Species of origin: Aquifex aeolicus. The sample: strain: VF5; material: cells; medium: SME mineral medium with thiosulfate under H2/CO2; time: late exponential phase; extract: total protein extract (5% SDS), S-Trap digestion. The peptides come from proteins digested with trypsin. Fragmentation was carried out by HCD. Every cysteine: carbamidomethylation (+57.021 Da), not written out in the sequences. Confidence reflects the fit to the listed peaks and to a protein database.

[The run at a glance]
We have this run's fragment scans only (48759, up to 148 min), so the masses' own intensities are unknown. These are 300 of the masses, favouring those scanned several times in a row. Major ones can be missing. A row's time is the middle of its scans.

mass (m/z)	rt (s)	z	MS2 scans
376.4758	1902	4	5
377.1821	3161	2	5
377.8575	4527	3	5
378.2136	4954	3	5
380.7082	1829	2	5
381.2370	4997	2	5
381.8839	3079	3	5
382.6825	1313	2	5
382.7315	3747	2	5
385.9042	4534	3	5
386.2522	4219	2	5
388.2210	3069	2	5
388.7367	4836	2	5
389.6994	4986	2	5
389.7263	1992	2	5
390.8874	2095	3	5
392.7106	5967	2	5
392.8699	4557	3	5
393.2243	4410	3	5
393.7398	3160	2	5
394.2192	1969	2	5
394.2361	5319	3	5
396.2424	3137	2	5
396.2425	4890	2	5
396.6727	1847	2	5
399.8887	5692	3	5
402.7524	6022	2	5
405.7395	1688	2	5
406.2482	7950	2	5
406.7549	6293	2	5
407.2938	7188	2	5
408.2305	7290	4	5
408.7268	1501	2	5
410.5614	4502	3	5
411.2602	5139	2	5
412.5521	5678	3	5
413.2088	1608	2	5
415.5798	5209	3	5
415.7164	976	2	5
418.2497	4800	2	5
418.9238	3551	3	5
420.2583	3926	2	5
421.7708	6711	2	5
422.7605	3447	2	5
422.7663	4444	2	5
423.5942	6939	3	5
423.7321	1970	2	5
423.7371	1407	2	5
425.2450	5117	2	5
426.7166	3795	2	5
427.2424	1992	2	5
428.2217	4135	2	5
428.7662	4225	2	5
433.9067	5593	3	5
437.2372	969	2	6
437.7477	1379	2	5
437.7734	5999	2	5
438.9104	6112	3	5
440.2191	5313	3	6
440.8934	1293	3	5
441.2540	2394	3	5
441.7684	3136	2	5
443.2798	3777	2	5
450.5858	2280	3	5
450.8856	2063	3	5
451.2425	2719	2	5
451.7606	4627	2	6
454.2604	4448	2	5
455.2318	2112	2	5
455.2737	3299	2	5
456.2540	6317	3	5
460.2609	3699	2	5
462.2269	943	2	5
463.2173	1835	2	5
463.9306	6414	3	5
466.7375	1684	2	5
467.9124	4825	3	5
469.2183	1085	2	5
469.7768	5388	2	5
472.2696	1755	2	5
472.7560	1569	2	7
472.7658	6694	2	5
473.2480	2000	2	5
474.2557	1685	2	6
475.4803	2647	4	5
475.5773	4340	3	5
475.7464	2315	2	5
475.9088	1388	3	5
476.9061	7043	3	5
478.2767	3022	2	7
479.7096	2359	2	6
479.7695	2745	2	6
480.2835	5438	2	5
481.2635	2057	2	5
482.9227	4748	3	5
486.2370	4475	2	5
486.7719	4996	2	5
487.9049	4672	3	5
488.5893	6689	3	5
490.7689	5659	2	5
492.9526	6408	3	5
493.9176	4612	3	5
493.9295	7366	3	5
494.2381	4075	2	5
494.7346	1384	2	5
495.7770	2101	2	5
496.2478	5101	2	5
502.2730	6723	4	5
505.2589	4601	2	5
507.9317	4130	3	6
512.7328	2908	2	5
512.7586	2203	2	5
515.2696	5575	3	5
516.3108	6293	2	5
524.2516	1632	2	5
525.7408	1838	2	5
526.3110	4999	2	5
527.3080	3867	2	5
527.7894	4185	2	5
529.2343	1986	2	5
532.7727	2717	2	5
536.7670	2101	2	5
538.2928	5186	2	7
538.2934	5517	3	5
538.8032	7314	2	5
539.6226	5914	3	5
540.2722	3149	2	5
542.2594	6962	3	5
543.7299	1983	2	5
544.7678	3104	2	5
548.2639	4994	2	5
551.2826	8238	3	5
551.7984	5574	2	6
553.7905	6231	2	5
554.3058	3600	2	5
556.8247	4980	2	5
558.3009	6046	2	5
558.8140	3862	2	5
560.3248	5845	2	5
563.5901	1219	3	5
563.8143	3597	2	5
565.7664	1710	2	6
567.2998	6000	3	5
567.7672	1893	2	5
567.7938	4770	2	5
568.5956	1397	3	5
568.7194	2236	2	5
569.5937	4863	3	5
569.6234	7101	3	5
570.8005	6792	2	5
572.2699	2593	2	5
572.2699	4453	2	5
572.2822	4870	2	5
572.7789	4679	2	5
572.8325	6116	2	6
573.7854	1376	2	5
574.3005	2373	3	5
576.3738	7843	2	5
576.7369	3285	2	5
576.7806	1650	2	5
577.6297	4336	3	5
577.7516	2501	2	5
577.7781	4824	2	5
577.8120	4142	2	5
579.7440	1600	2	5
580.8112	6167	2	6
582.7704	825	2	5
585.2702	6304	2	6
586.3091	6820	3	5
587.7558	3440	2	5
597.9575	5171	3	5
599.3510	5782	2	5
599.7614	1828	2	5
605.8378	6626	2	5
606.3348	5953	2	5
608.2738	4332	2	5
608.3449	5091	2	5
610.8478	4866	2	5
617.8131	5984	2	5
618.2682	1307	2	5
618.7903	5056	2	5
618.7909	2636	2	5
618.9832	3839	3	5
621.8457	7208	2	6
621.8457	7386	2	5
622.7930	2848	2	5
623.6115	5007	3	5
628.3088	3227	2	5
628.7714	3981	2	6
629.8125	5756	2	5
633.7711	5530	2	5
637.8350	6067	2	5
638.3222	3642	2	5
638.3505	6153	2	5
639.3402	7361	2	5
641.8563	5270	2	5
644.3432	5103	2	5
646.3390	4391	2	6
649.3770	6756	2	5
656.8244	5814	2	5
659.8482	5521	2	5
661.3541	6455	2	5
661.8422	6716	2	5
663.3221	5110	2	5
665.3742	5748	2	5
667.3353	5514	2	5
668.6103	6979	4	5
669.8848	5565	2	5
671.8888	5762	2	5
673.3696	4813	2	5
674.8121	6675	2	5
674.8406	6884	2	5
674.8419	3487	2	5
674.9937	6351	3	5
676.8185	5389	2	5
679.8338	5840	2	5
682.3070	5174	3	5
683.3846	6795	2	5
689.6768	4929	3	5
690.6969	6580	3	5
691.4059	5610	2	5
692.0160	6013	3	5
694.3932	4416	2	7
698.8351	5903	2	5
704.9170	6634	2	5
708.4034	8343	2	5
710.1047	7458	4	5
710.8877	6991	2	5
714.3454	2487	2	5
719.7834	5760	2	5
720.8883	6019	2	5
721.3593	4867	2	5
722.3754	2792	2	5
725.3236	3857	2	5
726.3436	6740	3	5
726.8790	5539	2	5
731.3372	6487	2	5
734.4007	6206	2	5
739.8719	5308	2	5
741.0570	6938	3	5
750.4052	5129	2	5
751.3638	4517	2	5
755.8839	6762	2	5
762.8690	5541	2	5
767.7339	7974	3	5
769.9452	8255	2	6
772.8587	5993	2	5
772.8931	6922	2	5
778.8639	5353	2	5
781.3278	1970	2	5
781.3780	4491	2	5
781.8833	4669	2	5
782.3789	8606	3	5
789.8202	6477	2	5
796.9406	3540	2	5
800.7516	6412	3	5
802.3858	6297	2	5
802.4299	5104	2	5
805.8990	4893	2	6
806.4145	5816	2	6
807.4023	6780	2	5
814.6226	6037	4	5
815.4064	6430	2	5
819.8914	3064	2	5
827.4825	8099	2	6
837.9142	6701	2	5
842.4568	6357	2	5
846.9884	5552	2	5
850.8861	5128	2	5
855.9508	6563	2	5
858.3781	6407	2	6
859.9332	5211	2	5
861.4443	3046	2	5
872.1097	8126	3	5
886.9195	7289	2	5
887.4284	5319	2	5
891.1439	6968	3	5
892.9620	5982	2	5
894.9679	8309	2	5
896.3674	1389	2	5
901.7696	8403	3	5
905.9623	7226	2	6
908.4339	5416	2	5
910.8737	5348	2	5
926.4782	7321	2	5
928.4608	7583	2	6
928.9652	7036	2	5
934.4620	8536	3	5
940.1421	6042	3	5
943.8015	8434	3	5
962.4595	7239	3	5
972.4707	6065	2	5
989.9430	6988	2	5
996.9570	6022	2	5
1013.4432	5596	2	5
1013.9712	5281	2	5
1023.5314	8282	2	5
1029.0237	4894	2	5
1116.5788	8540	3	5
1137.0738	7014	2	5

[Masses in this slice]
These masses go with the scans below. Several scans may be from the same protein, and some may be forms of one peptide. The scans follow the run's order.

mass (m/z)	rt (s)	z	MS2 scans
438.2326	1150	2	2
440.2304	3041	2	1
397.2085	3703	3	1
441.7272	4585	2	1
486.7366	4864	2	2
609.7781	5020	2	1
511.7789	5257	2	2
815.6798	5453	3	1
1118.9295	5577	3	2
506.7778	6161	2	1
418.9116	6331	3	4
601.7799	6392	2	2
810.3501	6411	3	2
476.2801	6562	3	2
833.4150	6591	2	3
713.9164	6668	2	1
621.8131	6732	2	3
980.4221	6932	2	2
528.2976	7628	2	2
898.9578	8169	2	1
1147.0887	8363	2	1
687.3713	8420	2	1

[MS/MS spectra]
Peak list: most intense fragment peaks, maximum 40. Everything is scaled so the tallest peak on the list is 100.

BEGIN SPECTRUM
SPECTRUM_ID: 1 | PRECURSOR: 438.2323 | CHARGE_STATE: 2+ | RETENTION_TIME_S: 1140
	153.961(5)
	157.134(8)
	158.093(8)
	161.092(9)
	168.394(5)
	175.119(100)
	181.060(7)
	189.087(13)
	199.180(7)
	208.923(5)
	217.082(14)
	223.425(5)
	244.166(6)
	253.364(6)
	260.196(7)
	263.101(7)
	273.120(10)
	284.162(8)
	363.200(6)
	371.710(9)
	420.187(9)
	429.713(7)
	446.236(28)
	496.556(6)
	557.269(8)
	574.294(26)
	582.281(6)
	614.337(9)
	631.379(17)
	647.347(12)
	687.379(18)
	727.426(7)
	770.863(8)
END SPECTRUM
Top candidate: STLQGVDR
Match confidence: 0.99
From: NADH-quinone oxidoreductase subunit B (nuoB, O67334)
Assignments: y1-NH3+ = 158.093, a2+ = 161.092, y1+ = 175.119, b2+ = 189.087, y2-NH3+ = 273.120, b3-H2O+ = 284.162, y4+ = 446.236, y5-NH3+ = 557.269, y5+ = 574.294, y6+ = 687.379

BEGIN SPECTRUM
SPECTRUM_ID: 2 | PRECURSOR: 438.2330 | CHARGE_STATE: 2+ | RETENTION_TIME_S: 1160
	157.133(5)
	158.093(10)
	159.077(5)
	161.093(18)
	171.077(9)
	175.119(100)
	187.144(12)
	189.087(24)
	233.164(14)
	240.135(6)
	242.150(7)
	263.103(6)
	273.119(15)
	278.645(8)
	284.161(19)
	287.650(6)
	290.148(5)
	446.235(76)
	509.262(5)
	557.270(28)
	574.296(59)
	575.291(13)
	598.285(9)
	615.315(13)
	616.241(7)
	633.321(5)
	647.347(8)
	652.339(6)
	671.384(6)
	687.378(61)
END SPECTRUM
The same precursor as scan 1 and at about the same time. The peaks in common include scan 1's b2+, y1+, y4+, y5+ and y6+.
Top candidate: STLQGVDR
Match confidence: 0.99
From: NADH-quinone oxidoreductase subunit B (nuoB, O67334)
Assignments: y1-NH3+ = 158.093, a2+ = 161.093, b2-H2O+ = 171.077, y1+ = 175.119, b2+ = 189.087, internal LQ = 242.150, y2-NH3+ = 273.119, y5-H2O++ = 278.645, b3-H2O+ = 284.161, y5++ = 287.650, y2+ = 290.148, y4+ = 446.235, y5-NH3+ = 557.270, y5+ = 574.296, y6+ = 687.378

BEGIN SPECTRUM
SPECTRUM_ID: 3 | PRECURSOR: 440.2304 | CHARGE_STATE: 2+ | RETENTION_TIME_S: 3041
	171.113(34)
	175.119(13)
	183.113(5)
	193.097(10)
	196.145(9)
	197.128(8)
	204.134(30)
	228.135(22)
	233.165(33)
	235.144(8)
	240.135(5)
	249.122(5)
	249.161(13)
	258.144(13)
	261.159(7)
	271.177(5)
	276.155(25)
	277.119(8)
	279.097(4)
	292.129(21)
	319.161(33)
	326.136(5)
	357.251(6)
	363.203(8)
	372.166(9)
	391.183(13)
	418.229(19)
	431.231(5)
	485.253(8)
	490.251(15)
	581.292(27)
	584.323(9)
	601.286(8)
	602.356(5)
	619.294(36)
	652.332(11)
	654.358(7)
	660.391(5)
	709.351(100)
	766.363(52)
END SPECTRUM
Top candidate: GLGAYVN(deam)GK
Match confidence: 0.95
From: Fructose-1,6-bisphosphatase/inositol-1-monophosphatase (suhB, O67791)
Assignments: b2+ = 171.113, y2+ = 204.134, b3+ = 228.135, internal GAY = 292.129, y3+ = 319.161, y4+ = 418.229, parent-H2O++ = 431.231, y5+ = 581.292, y6+ = 652.332, y7+ = 709.351

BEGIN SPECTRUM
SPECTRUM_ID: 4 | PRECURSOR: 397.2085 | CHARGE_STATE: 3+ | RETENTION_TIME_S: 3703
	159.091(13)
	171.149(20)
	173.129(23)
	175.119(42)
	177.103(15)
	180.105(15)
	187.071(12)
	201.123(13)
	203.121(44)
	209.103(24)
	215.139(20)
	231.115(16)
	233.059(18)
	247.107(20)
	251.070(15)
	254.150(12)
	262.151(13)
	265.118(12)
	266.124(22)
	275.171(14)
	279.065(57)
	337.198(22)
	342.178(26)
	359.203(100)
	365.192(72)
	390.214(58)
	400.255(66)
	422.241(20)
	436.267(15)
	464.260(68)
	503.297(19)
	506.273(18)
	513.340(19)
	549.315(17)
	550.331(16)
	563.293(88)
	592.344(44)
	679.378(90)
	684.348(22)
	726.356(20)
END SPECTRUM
Top candidate: HAGVVYGFPSR
Match confidence: 0.99
From: Fructose-1,6-bisphosphatase/inositol-1-monophosphatase (suhB, O67791)
Assignments: y1+ = 175.119, y3++ = 180.105, b2+ = 209.103, y2+ = 262.151, b3+ = 266.124, a4+ = 337.198, y3-NH3+ = 342.178, y3+ = 359.203, b4+ = 365.192, a5+ = 436.267, b5+ = 464.260, y4+ = 506.273, y5+ = 563.293, b7+ = 684.348, y6+ = 726.356
Further peaks fit a co-eluting peptide: LSGIFGAK (2+, m/z 396.73): b2+ = 201.123, y3+ = 275.171, y4+ = 422.241, y6+ = 592.344, y7+ = 679.378

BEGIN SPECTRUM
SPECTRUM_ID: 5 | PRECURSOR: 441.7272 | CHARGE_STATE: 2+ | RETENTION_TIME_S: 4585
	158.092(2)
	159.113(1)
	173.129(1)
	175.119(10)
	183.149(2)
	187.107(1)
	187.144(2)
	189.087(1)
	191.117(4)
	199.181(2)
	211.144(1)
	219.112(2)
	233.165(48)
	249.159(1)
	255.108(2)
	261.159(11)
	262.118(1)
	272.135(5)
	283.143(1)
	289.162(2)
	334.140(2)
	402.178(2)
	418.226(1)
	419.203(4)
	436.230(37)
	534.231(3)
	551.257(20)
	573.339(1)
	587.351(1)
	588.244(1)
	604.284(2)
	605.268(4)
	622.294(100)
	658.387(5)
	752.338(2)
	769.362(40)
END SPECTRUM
Top candidate: LFADFNR
Match confidence: 0.99
From: NADH-quinone oxidoreductase subunit B (nuoB, O67334)
Assignments: y1-NH3+ = 158.092, y1+ = 175.119, internal FA-CO = 191.117, internal FA = 219.112, a2+ = 233.165, b2+ = 261.159, internal FN = 262.118, y2-NH3+ = 272.135, y2+ = 289.162, internal FAD = 334.140, y3-NH3+ = 419.203, y3+ = 436.230, y4-NH3+ = 534.231, y4+ = 551.257, y5-H2O+ = 604.284, y5-NH3+ = 605.268, y5+ = 622.294, y6-NH3+ = 752.338, y6+ = 769.362

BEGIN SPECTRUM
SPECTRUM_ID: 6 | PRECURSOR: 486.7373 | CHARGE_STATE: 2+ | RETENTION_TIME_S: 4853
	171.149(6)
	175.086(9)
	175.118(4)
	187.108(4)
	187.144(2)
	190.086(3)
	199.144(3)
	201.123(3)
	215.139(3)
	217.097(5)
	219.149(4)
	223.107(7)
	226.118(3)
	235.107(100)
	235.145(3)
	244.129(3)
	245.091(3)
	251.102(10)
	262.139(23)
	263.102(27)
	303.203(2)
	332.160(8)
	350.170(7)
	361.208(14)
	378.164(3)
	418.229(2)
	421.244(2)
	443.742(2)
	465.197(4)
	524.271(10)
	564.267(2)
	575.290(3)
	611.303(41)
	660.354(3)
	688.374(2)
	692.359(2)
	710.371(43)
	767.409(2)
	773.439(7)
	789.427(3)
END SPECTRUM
Top candidate: DFVSYVDK
Match confidence: 0.99
From: Fructose-1,6-bisphosphatase/inositol-1-monophosphatase (suhB, O67791)
Assignments: internal VS = 187.108, internal SY-CO = 223.107, a2+ = 235.107, y2-H2O+ = 244.129, b2-H2O+ = 245.091, internal SY = 251.102, y2+ = 262.139, b2+ = 263.102, internal VSY-H2O = 332.160, internal VSY = 350.170, y3+ = 361.208, internal YVD = 378.164, internal SYVD = 465.197, y4+ = 524.271, y5+ = 611.303, y6-H2O+ = 692.359, y6+ = 710.371

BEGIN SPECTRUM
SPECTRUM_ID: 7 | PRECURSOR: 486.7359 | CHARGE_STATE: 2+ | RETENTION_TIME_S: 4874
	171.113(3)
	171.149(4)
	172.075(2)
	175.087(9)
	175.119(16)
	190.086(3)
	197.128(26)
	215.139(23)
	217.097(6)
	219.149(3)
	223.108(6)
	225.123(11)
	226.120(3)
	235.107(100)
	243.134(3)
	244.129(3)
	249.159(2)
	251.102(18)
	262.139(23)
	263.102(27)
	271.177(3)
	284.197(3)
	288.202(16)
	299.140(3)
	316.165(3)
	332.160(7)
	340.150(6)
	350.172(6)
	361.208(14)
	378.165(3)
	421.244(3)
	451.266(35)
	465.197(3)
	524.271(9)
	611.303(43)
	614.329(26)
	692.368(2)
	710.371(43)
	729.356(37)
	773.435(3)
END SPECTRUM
The same precursor as scan 6 and at about the same time. The peaks in common include scan 6's b2+, y2+, y3+, y4+, y5+ and y6+.
Top candidate: DFVSYVDK
Match confidence: 0.99
From: Fructose-1,6-bisphosphatase/inositol-1-monophosphatase (suhB, O67791)
Assignments: internal SY-CO = 223.108, a2+ = 235.107, y2-H2O+ = 244.129, internal SY = 251.102, y2+ = 262.139, b2+ = 263.102, internal VSY-H2O = 332.160, internal VSY = 350.172, y3+ = 361.208, internal YVD = 378.165, internal SYVD = 465.197, y4+ = 524.271, y5+ = 611.303, y6+ = 710.371

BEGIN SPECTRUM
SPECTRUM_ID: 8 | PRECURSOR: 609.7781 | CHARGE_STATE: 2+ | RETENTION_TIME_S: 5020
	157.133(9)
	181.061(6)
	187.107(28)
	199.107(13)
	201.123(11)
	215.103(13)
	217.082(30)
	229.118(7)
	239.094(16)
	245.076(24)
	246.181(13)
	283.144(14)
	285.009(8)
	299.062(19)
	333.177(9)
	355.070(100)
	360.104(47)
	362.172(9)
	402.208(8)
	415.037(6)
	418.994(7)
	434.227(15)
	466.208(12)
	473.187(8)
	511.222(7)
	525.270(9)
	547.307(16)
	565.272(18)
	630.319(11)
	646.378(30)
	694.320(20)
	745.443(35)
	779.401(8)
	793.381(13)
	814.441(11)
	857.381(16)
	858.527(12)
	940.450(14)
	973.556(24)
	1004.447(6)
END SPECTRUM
Top candidate: DVFYEVGSM(ox)R
Match confidence: 0.99
From: Fructose-1,6-bisphosphatase/inositol-1-monophosphatase (suhB, O67791)
Assignments: a2+ = 187.107, b2+ = 215.103, y5++ = 283.144, b3+ = 362.172, y4-CH4SO+ = 402.208, y4+ = 466.208, y5+ = 565.272, y6-CH4SO+ = 630.319, y6+ = 694.320, y7-CH4SO+ = 793.381, y7+ = 857.381, y8-CH4SO+ = 940.450, y8+ = 1004.447
Further peaks fit a co-eluting peptide: DEDIVVITGEK (2+, m/z 609.32): b2+ = 245.076, y3+ = 333.177, b3+ = 360.104, y4+ = 434.227, b4+ = 473.187, y5+ = 547.307, y6+ = 646.378, y7+ = 745.443, y8+ = 858.527, y9+ = 973.556

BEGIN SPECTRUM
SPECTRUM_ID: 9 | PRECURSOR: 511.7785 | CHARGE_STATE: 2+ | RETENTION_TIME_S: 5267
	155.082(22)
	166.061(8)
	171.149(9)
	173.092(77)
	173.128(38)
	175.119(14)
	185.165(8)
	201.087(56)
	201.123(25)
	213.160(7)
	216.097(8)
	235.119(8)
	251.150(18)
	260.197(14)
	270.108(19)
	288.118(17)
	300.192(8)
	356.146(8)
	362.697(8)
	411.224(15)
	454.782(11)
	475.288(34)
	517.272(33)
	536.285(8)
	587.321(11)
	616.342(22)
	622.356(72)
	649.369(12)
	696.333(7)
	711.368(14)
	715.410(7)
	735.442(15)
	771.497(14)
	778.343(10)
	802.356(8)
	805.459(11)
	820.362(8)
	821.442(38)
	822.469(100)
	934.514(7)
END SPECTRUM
Top candidate: AESLFSQLK
Match confidence: 0.99
From: Uncharacterized protein aq_532 (aq_532, O66814)
Assignments: a2+ = 173.092, internal SL-CO = 173.128, b2+ = 201.087, internal SL = 201.123, internal SQ = 216.097, y2+ = 260.197, b3-H2O+ = 270.108, b3+ = 288.118, y4+ = 475.288, y5+ = 622.356, y6+ = 735.442, y7+ = 822.469
Further peaks fit a co-eluting peptide: FHEGYSVVVGVGER (3+, m/z 512.26): y1+ = 175.119, y5+ = 517.272, y6+ = 616.342, y7+ = 715.410, b7+ = 820.362

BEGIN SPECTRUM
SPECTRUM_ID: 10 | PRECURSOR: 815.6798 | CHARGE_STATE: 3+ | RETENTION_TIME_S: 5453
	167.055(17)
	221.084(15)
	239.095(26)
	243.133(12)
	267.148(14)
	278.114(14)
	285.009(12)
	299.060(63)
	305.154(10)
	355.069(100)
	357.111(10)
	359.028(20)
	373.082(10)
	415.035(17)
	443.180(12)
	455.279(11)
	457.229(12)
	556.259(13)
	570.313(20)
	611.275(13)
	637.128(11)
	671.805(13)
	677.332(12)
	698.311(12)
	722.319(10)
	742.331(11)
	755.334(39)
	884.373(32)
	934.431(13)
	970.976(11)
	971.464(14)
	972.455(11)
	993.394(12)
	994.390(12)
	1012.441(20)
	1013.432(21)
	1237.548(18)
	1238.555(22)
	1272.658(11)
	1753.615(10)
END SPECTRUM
Top candidate: FFPDHEVVGEEM(ox)GAEGSGSEYR
Match confidence: 0.90
From: Fructose-1,6-bisphosphatase/inositol-1-monophosphatase (suhB, O67791)
Assignments: a2+ = 267.148, y5+ = 611.275, y6+ = 698.311, y7+ = 755.334, y8+ = 884.373, b8+ = 971.464, y10+ = 1012.441

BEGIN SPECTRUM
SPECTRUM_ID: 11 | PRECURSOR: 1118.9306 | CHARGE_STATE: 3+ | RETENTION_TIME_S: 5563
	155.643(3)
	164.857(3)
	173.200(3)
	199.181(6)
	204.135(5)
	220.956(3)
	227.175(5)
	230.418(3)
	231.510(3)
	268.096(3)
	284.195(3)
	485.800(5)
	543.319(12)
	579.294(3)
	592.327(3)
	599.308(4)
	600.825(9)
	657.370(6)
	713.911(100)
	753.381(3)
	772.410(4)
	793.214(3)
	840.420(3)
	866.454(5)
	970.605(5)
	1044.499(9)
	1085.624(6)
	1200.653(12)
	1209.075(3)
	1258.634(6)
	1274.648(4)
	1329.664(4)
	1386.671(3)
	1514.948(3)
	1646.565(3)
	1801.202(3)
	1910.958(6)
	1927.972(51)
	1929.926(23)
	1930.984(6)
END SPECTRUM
Top candidate: none found

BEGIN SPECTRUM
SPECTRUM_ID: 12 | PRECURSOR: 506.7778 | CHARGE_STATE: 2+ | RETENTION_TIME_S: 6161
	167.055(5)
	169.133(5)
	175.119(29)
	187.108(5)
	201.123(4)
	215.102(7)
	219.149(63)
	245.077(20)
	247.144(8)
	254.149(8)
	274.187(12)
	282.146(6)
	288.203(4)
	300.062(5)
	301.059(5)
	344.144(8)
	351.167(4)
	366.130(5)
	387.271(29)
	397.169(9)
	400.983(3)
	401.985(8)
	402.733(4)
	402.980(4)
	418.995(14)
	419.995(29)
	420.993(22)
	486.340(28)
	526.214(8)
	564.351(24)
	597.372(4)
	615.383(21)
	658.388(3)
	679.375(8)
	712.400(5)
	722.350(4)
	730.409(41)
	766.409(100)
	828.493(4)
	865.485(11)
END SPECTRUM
Top candidate: FVSDYLLR
Match confidence: 0.99
From: Uncharacterized protein aq_532 (aq_532, O66814)
Assignments: y1+ = 175.119, internal VS = 187.108, a2+ = 219.149, b2+ = 247.144, y2+ = 288.203, internal SDY = 366.130, y4+ = 564.351, y5+ = 679.375, y6+ = 766.409, y7+ = 865.485

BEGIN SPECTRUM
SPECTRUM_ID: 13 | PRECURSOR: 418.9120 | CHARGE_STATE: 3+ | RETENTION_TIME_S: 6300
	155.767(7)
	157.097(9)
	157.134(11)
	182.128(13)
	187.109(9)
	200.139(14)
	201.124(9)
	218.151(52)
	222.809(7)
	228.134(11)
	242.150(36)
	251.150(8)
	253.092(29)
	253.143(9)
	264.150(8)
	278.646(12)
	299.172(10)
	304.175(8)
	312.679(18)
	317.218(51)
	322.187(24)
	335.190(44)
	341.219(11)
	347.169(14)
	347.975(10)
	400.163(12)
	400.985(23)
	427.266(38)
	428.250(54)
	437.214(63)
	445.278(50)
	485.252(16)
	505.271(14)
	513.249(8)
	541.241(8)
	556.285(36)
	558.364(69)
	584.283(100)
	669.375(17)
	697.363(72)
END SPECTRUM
Top candidate: ALHDFILQVAK
Match confidence: 0.99
From: Fructose-1,6-bisphosphatase/inositol-1-monophosphatase (suhB, O67791)
Assignments: a2+ = 157.134, y2-H2O+ = 200.139, y2-NH3+ = 201.124, y2+ = 218.151, internal QV = 228.134, internal LQ = 242.150, internal LH = 251.150, internal HD = 253.092, internal QVA = 299.172, b3-H2O+ = 304.175, y3+ = 317.218, b3+ = 322.187, internal LQV = 341.219, internal HDF = 400.163, y4-H2O+ = 427.266, y4-NH3+ = 428.250, b4+ = 437.214, y4+ = 445.278, internal LHDF = 513.249, a5+ = 556.285, y5+ = 558.364, b5+ = 584.283, a6+ = 669.375, b6+ = 697.363

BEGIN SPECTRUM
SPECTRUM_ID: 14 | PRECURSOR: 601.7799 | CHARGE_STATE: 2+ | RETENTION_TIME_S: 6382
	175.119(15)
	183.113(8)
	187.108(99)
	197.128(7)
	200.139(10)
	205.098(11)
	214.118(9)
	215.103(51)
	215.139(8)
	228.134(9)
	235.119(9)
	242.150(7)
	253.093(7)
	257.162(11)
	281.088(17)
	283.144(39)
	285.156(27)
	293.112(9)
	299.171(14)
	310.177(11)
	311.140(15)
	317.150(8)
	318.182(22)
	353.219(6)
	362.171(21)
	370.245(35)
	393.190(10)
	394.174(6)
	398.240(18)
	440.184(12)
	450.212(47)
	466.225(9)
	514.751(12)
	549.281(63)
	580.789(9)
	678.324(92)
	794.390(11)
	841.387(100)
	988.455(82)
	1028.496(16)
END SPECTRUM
Compared with scan 8, this peptide measures about 16.00 Da lighter. Recurring here: that scan's b2+ and b3+. Shifted by that mass: that scan's y4+ to 450.212, y5+ to 549.281, y6+ to 678.324, y7+ to 841.387, y8+ to 988.455.
Top candidate: DVFYEVGSMR
Match confidence: 0.99
From: Fructose-1,6-bisphosphatase/inositol-1-monophosphatase (suhB, O67791)
Assignments: y1+ = 175.119, a2+ = 187.108, b2+ = 215.103, internal FY-CO = 283.144, internal YE = 293.112, internal FY = 311.140, b3+ = 362.171, y3+ = 393.190, internal FYE = 440.184, y4+ = 450.212, y5+ = 549.281, y6+ = 678.324, y7+ = 841.387, y8+ = 988.455

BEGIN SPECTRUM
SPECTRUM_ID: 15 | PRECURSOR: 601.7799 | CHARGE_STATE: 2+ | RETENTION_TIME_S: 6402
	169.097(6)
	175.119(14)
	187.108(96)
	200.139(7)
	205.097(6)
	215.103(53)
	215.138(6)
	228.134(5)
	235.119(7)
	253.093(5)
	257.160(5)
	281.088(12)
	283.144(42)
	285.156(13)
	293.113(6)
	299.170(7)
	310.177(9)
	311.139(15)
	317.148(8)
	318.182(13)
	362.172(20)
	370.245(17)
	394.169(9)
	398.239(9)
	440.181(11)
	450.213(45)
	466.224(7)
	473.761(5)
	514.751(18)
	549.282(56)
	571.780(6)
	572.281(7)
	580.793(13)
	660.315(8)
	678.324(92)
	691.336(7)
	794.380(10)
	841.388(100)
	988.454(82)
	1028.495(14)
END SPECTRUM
Same precursor as scan 14 and at about the same time. The peaks in common include that scan's b2+, b3+, y1+, y4+, y5+, y6+, y7+ and y8+.
Top candidate: DVFYEVGSMR
Match confidence: 0.99
From: Fructose-1,6-bisphosphatase/inositol-1-monophosphatase (suhB, O67791)
Assignments: y1+ = 175.119, a2+ = 187.108, b2+ = 215.103, internal FY-CO = 283.144, internal YE = 293.113, internal FY = 311.139, b3+ = 362.172, internal FYE = 440.181, y4+ = 450.213, y5+ = 549.282, y6-H2O+ = 660.315, y6+ = 678.324, y7+ = 841.388, y8+ = 988.454

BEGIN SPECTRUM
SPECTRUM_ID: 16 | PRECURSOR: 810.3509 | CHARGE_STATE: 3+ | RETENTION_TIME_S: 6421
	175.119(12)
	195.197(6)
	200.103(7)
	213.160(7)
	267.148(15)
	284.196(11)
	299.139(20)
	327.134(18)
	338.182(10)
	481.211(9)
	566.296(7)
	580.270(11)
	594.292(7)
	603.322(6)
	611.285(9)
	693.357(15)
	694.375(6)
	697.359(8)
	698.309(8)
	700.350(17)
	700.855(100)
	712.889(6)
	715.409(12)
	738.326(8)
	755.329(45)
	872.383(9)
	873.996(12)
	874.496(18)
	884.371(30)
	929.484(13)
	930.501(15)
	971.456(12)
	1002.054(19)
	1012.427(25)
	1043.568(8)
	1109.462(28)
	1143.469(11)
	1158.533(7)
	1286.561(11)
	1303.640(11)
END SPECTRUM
Relative to scan 10, the neutral mass is about 15.99 Da lighter. The peaks in common include that scan's b8+, y5+, y6+, y7+, y8+ and y10+.
Top candidate: FFPDHEVVGEEMGAEGSGSEYR
Match confidence: 0.90
From: Fructose-1,6-bisphosphatase/inositol-1-monophosphatase (suhB, O67791)
Assignments: y1+ = 175.119, a2+ = 267.148, y2+ = 338.182, y5+ = 611.285, y6+ = 698.309, y7+ = 755.329, b7+ = 872.383, y8+ = 884.371, b8+ = 971.456, y10+ = 1012.427, y11+ = 1143.469, b11+ = 1286.561

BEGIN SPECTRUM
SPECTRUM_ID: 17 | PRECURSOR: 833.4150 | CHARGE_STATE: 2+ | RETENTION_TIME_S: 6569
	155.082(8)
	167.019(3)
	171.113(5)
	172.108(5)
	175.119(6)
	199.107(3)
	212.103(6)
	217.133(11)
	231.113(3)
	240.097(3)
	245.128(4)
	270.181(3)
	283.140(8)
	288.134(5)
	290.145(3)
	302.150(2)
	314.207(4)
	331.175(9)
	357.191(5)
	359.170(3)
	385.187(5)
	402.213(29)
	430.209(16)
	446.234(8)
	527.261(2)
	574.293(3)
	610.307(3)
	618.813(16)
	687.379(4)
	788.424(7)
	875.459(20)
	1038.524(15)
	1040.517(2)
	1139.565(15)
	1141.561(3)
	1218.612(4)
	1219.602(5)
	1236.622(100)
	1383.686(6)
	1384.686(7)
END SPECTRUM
Against scan 2, this peptide measures about 790.36 Da heavier. The peaks in common include scan 2's y1+, y2+, y4+, y5+ and y6+.
Top candidate: AGGPFPTYSTLQGVDR
Match confidence: 0.99
From: NADH-quinone oxidoreductase subunit B (nuoB, O67334)
Assignments: internal GP = 155.082, internal PT-CO = 171.113, y1+ = 175.119, internal PT = 199.107, internal GGP = 212.103, internal PF-CO = 217.133, internal PF = 245.128, b4+ = 283.140, y2+ = 290.145, internal GPF = 302.150, internal GGPF = 359.170, a5+ = 402.213, b5+ = 430.209, y4+ = 446.234, b6+ = 527.261, y5+ = 574.293, y11++ = 618.813, y6+ = 687.379, y7+ = 788.424, y8+ = 875.459, y9+ = 1038.524, y10+ = 1139.565, y11-H2O+ = 1218.612, y11-NH3+ = 1219.602, y11+ = 1236.622, y12+ = 1383.686, y12+ isotope = 1384.686

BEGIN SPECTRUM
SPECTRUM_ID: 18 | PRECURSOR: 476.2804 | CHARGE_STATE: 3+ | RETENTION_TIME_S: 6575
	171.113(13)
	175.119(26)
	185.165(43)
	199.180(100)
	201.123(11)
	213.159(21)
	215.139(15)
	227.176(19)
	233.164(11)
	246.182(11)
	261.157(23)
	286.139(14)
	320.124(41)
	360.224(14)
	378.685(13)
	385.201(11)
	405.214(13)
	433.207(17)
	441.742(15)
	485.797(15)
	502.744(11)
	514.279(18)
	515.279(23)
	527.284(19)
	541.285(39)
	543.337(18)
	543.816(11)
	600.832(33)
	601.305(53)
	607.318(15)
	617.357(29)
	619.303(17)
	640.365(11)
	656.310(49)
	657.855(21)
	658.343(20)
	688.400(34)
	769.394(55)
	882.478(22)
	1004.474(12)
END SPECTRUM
Top candidate: QADVLIVAGTVVNK
Match confidence: 0.90
From: NADH-quinone oxidoreductase subunit B (nuoB, O67334)
Assignments: y2+ = 261.157, y3+ = 360.224, b5+ = 527.284, y6+ = 617.357, b6+ = 640.365, y7+ = 688.400
Further peaks fit a co-eluting peptide: IIGDFLLDHQTR (3+, m/z 476.59): y1+ = 175.119, b2+ = 227.176, y4+ = 541.285, y5+ = 656.310, y6+ = 769.394, y7+ = 882.478

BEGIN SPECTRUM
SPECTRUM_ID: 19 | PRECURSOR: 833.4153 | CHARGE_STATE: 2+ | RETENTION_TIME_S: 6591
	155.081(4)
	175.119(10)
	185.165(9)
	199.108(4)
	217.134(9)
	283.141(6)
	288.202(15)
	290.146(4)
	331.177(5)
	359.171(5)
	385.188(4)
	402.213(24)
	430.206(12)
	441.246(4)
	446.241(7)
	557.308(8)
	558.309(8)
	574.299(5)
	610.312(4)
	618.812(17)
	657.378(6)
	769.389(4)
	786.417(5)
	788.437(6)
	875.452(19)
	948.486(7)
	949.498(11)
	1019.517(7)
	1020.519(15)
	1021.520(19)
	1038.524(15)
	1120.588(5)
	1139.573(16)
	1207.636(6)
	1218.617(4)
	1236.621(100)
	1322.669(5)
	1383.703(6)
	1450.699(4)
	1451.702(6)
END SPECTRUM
The same precursor as scan 17 and at about the same time. Recurring here: scan 17's y5+, y7+, y8+, y9+, y10+, y11+, y11++ and y12+.
Top candidate: AGGPFPTYSTLQGVDR
Match confidence: 0.99
From: NADH-quinone oxidoreductase subunit B (nuoB, O67334)
Assignments: internal GP = 155.081, y1+ = 175.119, internal PT = 199.108, b4+ = 283.141, y2+ = 290.146, internal GGPF = 359.171, a5+ = 402.213, b5+ = 430.206, y4+ = 446.241, y5+ = 574.299, y11-NH3++ = 610.312, y11++ = 618.812, y14++ = 769.389, y7+ = 788.437, y8+ = 875.452, y9-H2O+ = 1020.519, y9-H2O+ isotope = 1021.520, y9+ = 1038.524, y10+ = 1139.573, y11-H2O+ = 1218.617, y11+ = 1236.621, y12+ = 1383.703

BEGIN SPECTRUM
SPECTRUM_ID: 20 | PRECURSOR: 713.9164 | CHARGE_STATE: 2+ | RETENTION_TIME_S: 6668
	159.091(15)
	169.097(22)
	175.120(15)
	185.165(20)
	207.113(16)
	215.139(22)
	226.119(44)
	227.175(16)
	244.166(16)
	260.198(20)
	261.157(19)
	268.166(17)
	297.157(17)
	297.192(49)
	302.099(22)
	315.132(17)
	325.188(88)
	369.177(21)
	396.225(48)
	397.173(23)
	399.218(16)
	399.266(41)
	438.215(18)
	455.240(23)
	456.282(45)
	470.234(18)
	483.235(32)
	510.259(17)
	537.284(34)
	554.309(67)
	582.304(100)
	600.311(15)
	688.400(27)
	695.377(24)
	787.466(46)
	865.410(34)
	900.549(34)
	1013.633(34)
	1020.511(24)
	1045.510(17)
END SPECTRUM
Top candidate: QADVLIVAGTVVNK
Match confidence: 0.90
From: NADH-quinone oxidoreductase subunit B (nuoB, O67334)
Assignments: y2+ = 261.157, b3+ = 315.132, b4-NH3+ = 397.173, b5-NH3+ = 510.259, y7+ = 688.400, y8+ = 787.466, y9+ = 900.549, y10+ = 1013.633

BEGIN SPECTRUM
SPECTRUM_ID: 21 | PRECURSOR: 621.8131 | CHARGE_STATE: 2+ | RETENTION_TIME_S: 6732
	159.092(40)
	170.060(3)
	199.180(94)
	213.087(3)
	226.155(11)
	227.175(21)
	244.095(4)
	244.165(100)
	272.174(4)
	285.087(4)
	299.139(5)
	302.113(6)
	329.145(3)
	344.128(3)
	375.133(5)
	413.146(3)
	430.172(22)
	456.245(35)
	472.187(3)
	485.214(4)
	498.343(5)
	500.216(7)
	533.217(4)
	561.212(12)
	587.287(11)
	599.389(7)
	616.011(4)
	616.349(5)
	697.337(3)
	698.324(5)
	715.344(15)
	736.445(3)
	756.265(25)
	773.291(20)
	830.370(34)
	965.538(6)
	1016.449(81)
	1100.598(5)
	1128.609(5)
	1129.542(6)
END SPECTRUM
Top candidate: LIWDQMPDPK
Match confidence: 0.99
From: NADH-quinone oxidoreductase subunit B (nuoB, O67334)
Assignments: imm(W) = 159.092, a2+ = 199.180, internal PD = 213.087, y2-H2O+ = 226.155, b2+ = 227.175, internal DQ = 244.095, y2+ = 244.165, internal WD = 302.113, internal MPD = 344.128, internal DQM = 375.133, internal WDQ = 430.172, y4+ = 456.245, internal DQMP = 472.187, y8-NH3++ = 500.216, internal WDQM = 561.212, y5+ = 587.287, y6-H2O+ = 697.337, y6-NH3+ = 698.324, y6+ = 715.344, y7+ = 830.370, y8+ = 1016.449, y9+ = 1129.542

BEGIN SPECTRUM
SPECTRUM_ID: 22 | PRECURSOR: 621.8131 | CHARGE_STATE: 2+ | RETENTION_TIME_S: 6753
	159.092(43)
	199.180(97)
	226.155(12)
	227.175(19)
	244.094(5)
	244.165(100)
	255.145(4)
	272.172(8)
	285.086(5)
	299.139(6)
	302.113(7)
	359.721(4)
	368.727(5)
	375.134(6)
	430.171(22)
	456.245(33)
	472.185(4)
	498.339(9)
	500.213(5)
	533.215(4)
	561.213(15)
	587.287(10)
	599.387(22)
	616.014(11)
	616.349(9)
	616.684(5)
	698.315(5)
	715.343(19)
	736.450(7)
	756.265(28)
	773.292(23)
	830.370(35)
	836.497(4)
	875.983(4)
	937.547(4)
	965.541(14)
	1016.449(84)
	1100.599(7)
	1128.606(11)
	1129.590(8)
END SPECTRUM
The same precursor as scan 21 and at about the same time. The peaks in common include that scan's b2+, y2+, y4+, y5+, y6+, y7+ and y8+.
Top candidate: LIWDQMPDPK
Match confidence: 0.99
From: NADH-quinone oxidoreductase subunit B (nuoB, O67334)
Assignments: imm(W) = 159.092, a2+ = 199.180, y2-H2O+ = 226.155, b2+ = 227.175, internal DQ = 244.094, y2+ = 244.165, internal WD = 302.113, internal DQM = 375.134, internal WDQ = 430.171, y4+ = 456.245, internal DQMP = 472.185, y8-NH3++ = 500.213, internal WDQM = 561.213, y5+ = 587.287, y6-NH3+ = 698.315, y6+ = 715.343, y7+ = 830.370, y8+ = 1016.449
Further peaks fit a co-eluting peptide: LGGRPILEEYHTLIPR (3+, m/z 622.02): y2+ = 272.172, y4+ = 498.339, y5+ = 599.387, y6+ = 736.450, b8+ = 836.497, b9+ = 965.541, b10+ = 1128.606

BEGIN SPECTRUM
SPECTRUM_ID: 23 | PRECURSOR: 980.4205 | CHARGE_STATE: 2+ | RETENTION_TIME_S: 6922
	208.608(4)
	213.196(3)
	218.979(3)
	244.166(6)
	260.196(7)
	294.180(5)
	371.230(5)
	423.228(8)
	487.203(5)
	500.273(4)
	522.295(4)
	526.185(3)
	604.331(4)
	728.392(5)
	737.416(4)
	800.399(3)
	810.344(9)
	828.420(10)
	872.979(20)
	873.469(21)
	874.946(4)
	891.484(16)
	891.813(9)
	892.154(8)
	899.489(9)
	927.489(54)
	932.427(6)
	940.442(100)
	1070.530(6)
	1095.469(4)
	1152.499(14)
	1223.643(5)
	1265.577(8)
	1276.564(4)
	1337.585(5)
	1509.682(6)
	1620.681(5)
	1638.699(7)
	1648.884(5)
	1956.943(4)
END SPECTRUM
Top candidate: unidentified

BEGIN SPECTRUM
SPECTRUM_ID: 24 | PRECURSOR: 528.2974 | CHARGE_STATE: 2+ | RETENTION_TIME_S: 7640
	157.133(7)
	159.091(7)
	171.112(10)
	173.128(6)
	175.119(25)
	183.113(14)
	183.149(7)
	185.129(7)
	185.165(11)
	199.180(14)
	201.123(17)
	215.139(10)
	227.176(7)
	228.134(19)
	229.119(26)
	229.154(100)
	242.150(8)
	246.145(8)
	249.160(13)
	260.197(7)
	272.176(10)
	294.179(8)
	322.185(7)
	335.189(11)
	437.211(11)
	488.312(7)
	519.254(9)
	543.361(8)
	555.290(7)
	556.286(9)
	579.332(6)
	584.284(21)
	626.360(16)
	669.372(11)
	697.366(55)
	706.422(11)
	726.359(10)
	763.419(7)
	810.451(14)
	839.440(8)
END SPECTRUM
Compared with scan 13, the neutral mass is about 199.13 Da lighter. Recurring here: that scan's b3+, b4+, b5+ and b6+. Shifted by that mass: scan 13's y4+ to 246.145 (y2+ here).
Top candidate: ALHDFILQV
Match confidence: 0.99
From: Fructose-1,6-bisphosphatase/inositol-1-monophosphatase (suhB, O67791)
Assignments: a2+ = 157.133, b2+ = 185.129, y2-H2O+ = 228.134, y2-NH3+ = 229.119, y2+ = 246.145, b3+ = 322.185, b4+ = 437.211, a5+ = 556.286, b5+ = 584.284, a6+ = 669.372, b6+ = 697.366, b7+ = 810.451

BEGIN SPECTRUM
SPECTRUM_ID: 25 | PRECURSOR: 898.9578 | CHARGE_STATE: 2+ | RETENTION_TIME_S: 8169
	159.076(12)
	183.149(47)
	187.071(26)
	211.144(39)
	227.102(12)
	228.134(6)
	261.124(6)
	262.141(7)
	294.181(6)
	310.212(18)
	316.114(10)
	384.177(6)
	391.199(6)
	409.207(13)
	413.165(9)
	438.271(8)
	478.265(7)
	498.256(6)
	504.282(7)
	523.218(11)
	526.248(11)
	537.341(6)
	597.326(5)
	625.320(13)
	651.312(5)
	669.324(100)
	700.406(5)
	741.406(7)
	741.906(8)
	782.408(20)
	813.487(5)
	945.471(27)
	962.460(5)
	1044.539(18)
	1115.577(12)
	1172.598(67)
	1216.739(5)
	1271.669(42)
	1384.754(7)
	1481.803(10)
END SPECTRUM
Top candidate: GEEPIVGAVYLPYFDK
Match confidence: 0.99
From: Fructose-1,6-bisphosphatase/inositol-1-monophosphatase (suhB, O67791)
Assignments: a2+ = 159.076, internal PI-CO = 183.149, b2+ = 187.071, internal PI = 211.144, internal EP = 227.102, internal VGA = 228.134, internal PY = 261.124, y2+ = 262.141, internal PIV = 310.212, b3+ = 316.114, y3-H2O+ = 391.199, y3+ = 409.207, b4+ = 413.165, internal PIVGA = 438.271, a5+ = 498.256, internal PYFD = 523.218, b5+ = 526.248, internal PIVGAV = 537.341, a6+ = 597.326, b6+ = 625.320, y5-H2O+ = 651.312, y5+ = 669.324, y13++ = 741.406, y13++ isotope = 741.906, y6+ = 782.408, y7+ = 945.471, y8+ = 1044.539, y9+ = 1115.577, y10+ = 1172.598, y11+ = 1271.669, y12+ = 1384.754, y13+ = 1481.803

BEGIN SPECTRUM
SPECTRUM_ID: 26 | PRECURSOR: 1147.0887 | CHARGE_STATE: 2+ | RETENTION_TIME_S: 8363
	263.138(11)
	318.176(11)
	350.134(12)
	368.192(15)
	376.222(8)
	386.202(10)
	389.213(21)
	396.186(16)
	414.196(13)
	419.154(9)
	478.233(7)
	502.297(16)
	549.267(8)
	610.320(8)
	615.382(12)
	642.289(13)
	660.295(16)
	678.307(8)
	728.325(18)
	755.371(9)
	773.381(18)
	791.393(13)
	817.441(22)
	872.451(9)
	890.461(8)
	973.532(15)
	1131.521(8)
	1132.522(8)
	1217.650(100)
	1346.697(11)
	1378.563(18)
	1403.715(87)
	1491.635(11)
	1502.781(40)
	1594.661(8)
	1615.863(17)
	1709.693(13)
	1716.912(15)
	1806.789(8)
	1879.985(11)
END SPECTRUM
Top candidate: EAGGVYTLVGEPFGVSDIIAGNK
Match confidence: 0.99
From: Fructose-1,6-bisphosphatase/inositol-1-monophosphatase (suhB, O67791)
Assignments: internal VY = 263.138, y3+ = 318.176, a5+ = 386.202, y4+ = 389.213, b5-H2O+ = 396.186, b5+ = 414.196, y5+ = 502.297, y6+ = 615.382, b7-H2O+ = 660.295, b7+ = 678.307, b8-H2O+ = 773.381, b8+ = 791.393, y8+ = 817.441, b9-H2O+ = 872.451, b9+ = 890.461, y10+ = 973.532, y12+ = 1217.650, y13+ = 1346.697, y14+ = 1403.715, y15+ = 1502.781, y16+ = 1615.863, y17+ = 1716.912, y18+ = 1879.985

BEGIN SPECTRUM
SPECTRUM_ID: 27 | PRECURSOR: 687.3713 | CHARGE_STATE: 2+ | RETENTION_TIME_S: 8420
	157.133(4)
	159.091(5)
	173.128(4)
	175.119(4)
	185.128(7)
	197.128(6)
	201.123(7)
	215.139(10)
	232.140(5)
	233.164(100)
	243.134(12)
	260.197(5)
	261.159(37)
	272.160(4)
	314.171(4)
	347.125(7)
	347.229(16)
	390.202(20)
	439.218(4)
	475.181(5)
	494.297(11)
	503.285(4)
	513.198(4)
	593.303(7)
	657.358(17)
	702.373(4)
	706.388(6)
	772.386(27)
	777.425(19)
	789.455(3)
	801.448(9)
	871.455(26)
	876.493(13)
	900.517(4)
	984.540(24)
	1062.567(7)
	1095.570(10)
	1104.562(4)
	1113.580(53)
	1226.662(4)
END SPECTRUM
Top candidate: FIELVDYFSLK
Match confidence: 0.99
From: Uncharacterized protein aq_532 (aq_532, O66814)
Assignments: internal SL-CO = 173.128, internal SL = 201.123, internal IE-CO = 215.139, a2+ = 233.164, internal IE = 243.134, y2+ = 260.197, b2+ = 261.159, y3+ = 347.229, b3+ = 390.202, y4+ = 494.297, b4+ = 503.285, internal DYFS = 513.198, y5+ = 657.358, y6+ = 772.386, y7+ = 871.455, y8+ = 984.540, y9-H2O+ = 1095.570, y9+ = 1113.580, y10+ = 1226.662

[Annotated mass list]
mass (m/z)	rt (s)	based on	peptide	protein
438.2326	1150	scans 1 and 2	STLQGVDR	nuoB
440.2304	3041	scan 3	GLGAYVN(deam)GK	suhB
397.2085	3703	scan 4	HAGVVYGFPSR	suhB
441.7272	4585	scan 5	LFADFNR	nuoB
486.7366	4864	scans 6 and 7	DFVSYVDK	suhB
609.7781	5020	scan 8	DVFYEVGSM(ox)R	suhB
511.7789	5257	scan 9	AESLFSQLK	aq_532
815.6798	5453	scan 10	FFPDHEVVGEEM(ox)GAEGSGSEYR	suhB
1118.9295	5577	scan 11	unknown	-
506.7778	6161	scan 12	FVSDYLLR	aq_532
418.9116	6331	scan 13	ALHDFILQVAK	suhB
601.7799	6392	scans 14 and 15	DVFYEVGSMR	suhB
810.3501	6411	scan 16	FFPDHEVVGEEMGAEGSGSEYR	suhB
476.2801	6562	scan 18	QADVLIVAGTVVNK	nuoB
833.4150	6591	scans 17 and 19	AGGPFPTYSTLQGVDR	nuoB
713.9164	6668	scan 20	QADVLIVAGTVVNK	nuoB
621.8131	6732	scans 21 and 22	LIWDQMPDPK	nuoB
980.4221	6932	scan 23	unknown	-
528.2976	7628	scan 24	ALHDFILQV	suhB
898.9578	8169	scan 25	GEEPIVGAVYLPYFDK	suhB
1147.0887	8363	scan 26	EAGGVYTLVGEPFGVSDIIAGNK	suhB
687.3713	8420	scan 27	FIELVDYFSLK	aq_532

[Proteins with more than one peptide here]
- Scans 1, 2, 5, 17, 18, 19, 20, 21 and 22: 5 peptides of NADH-quinone oxidoreductase subunit B (nuoB, O67334). These scans cover residues 63-76, 83-92, 103-118 and 158-164 of its 179 residues.
- Scans 3, 4, 6, 7, 8, 10, 13, 14, 15, 16, 24, 25 and 26: 9 peptides of Fructose-1,6-bisphosphatase/inositol-1-monophosphatase (suhB, O67791). These scans cover residues 41-48, 61-82, 110-125, 132-140, 152-162, 176-185 and 224-257 of its 264 residues.
- Scans 9, 12 and 27: 3 peptides of Uncharacterized protein aq_532 (aq_532, O66814). These scans cover residues 17-33 and 126-136 of its 221 residues.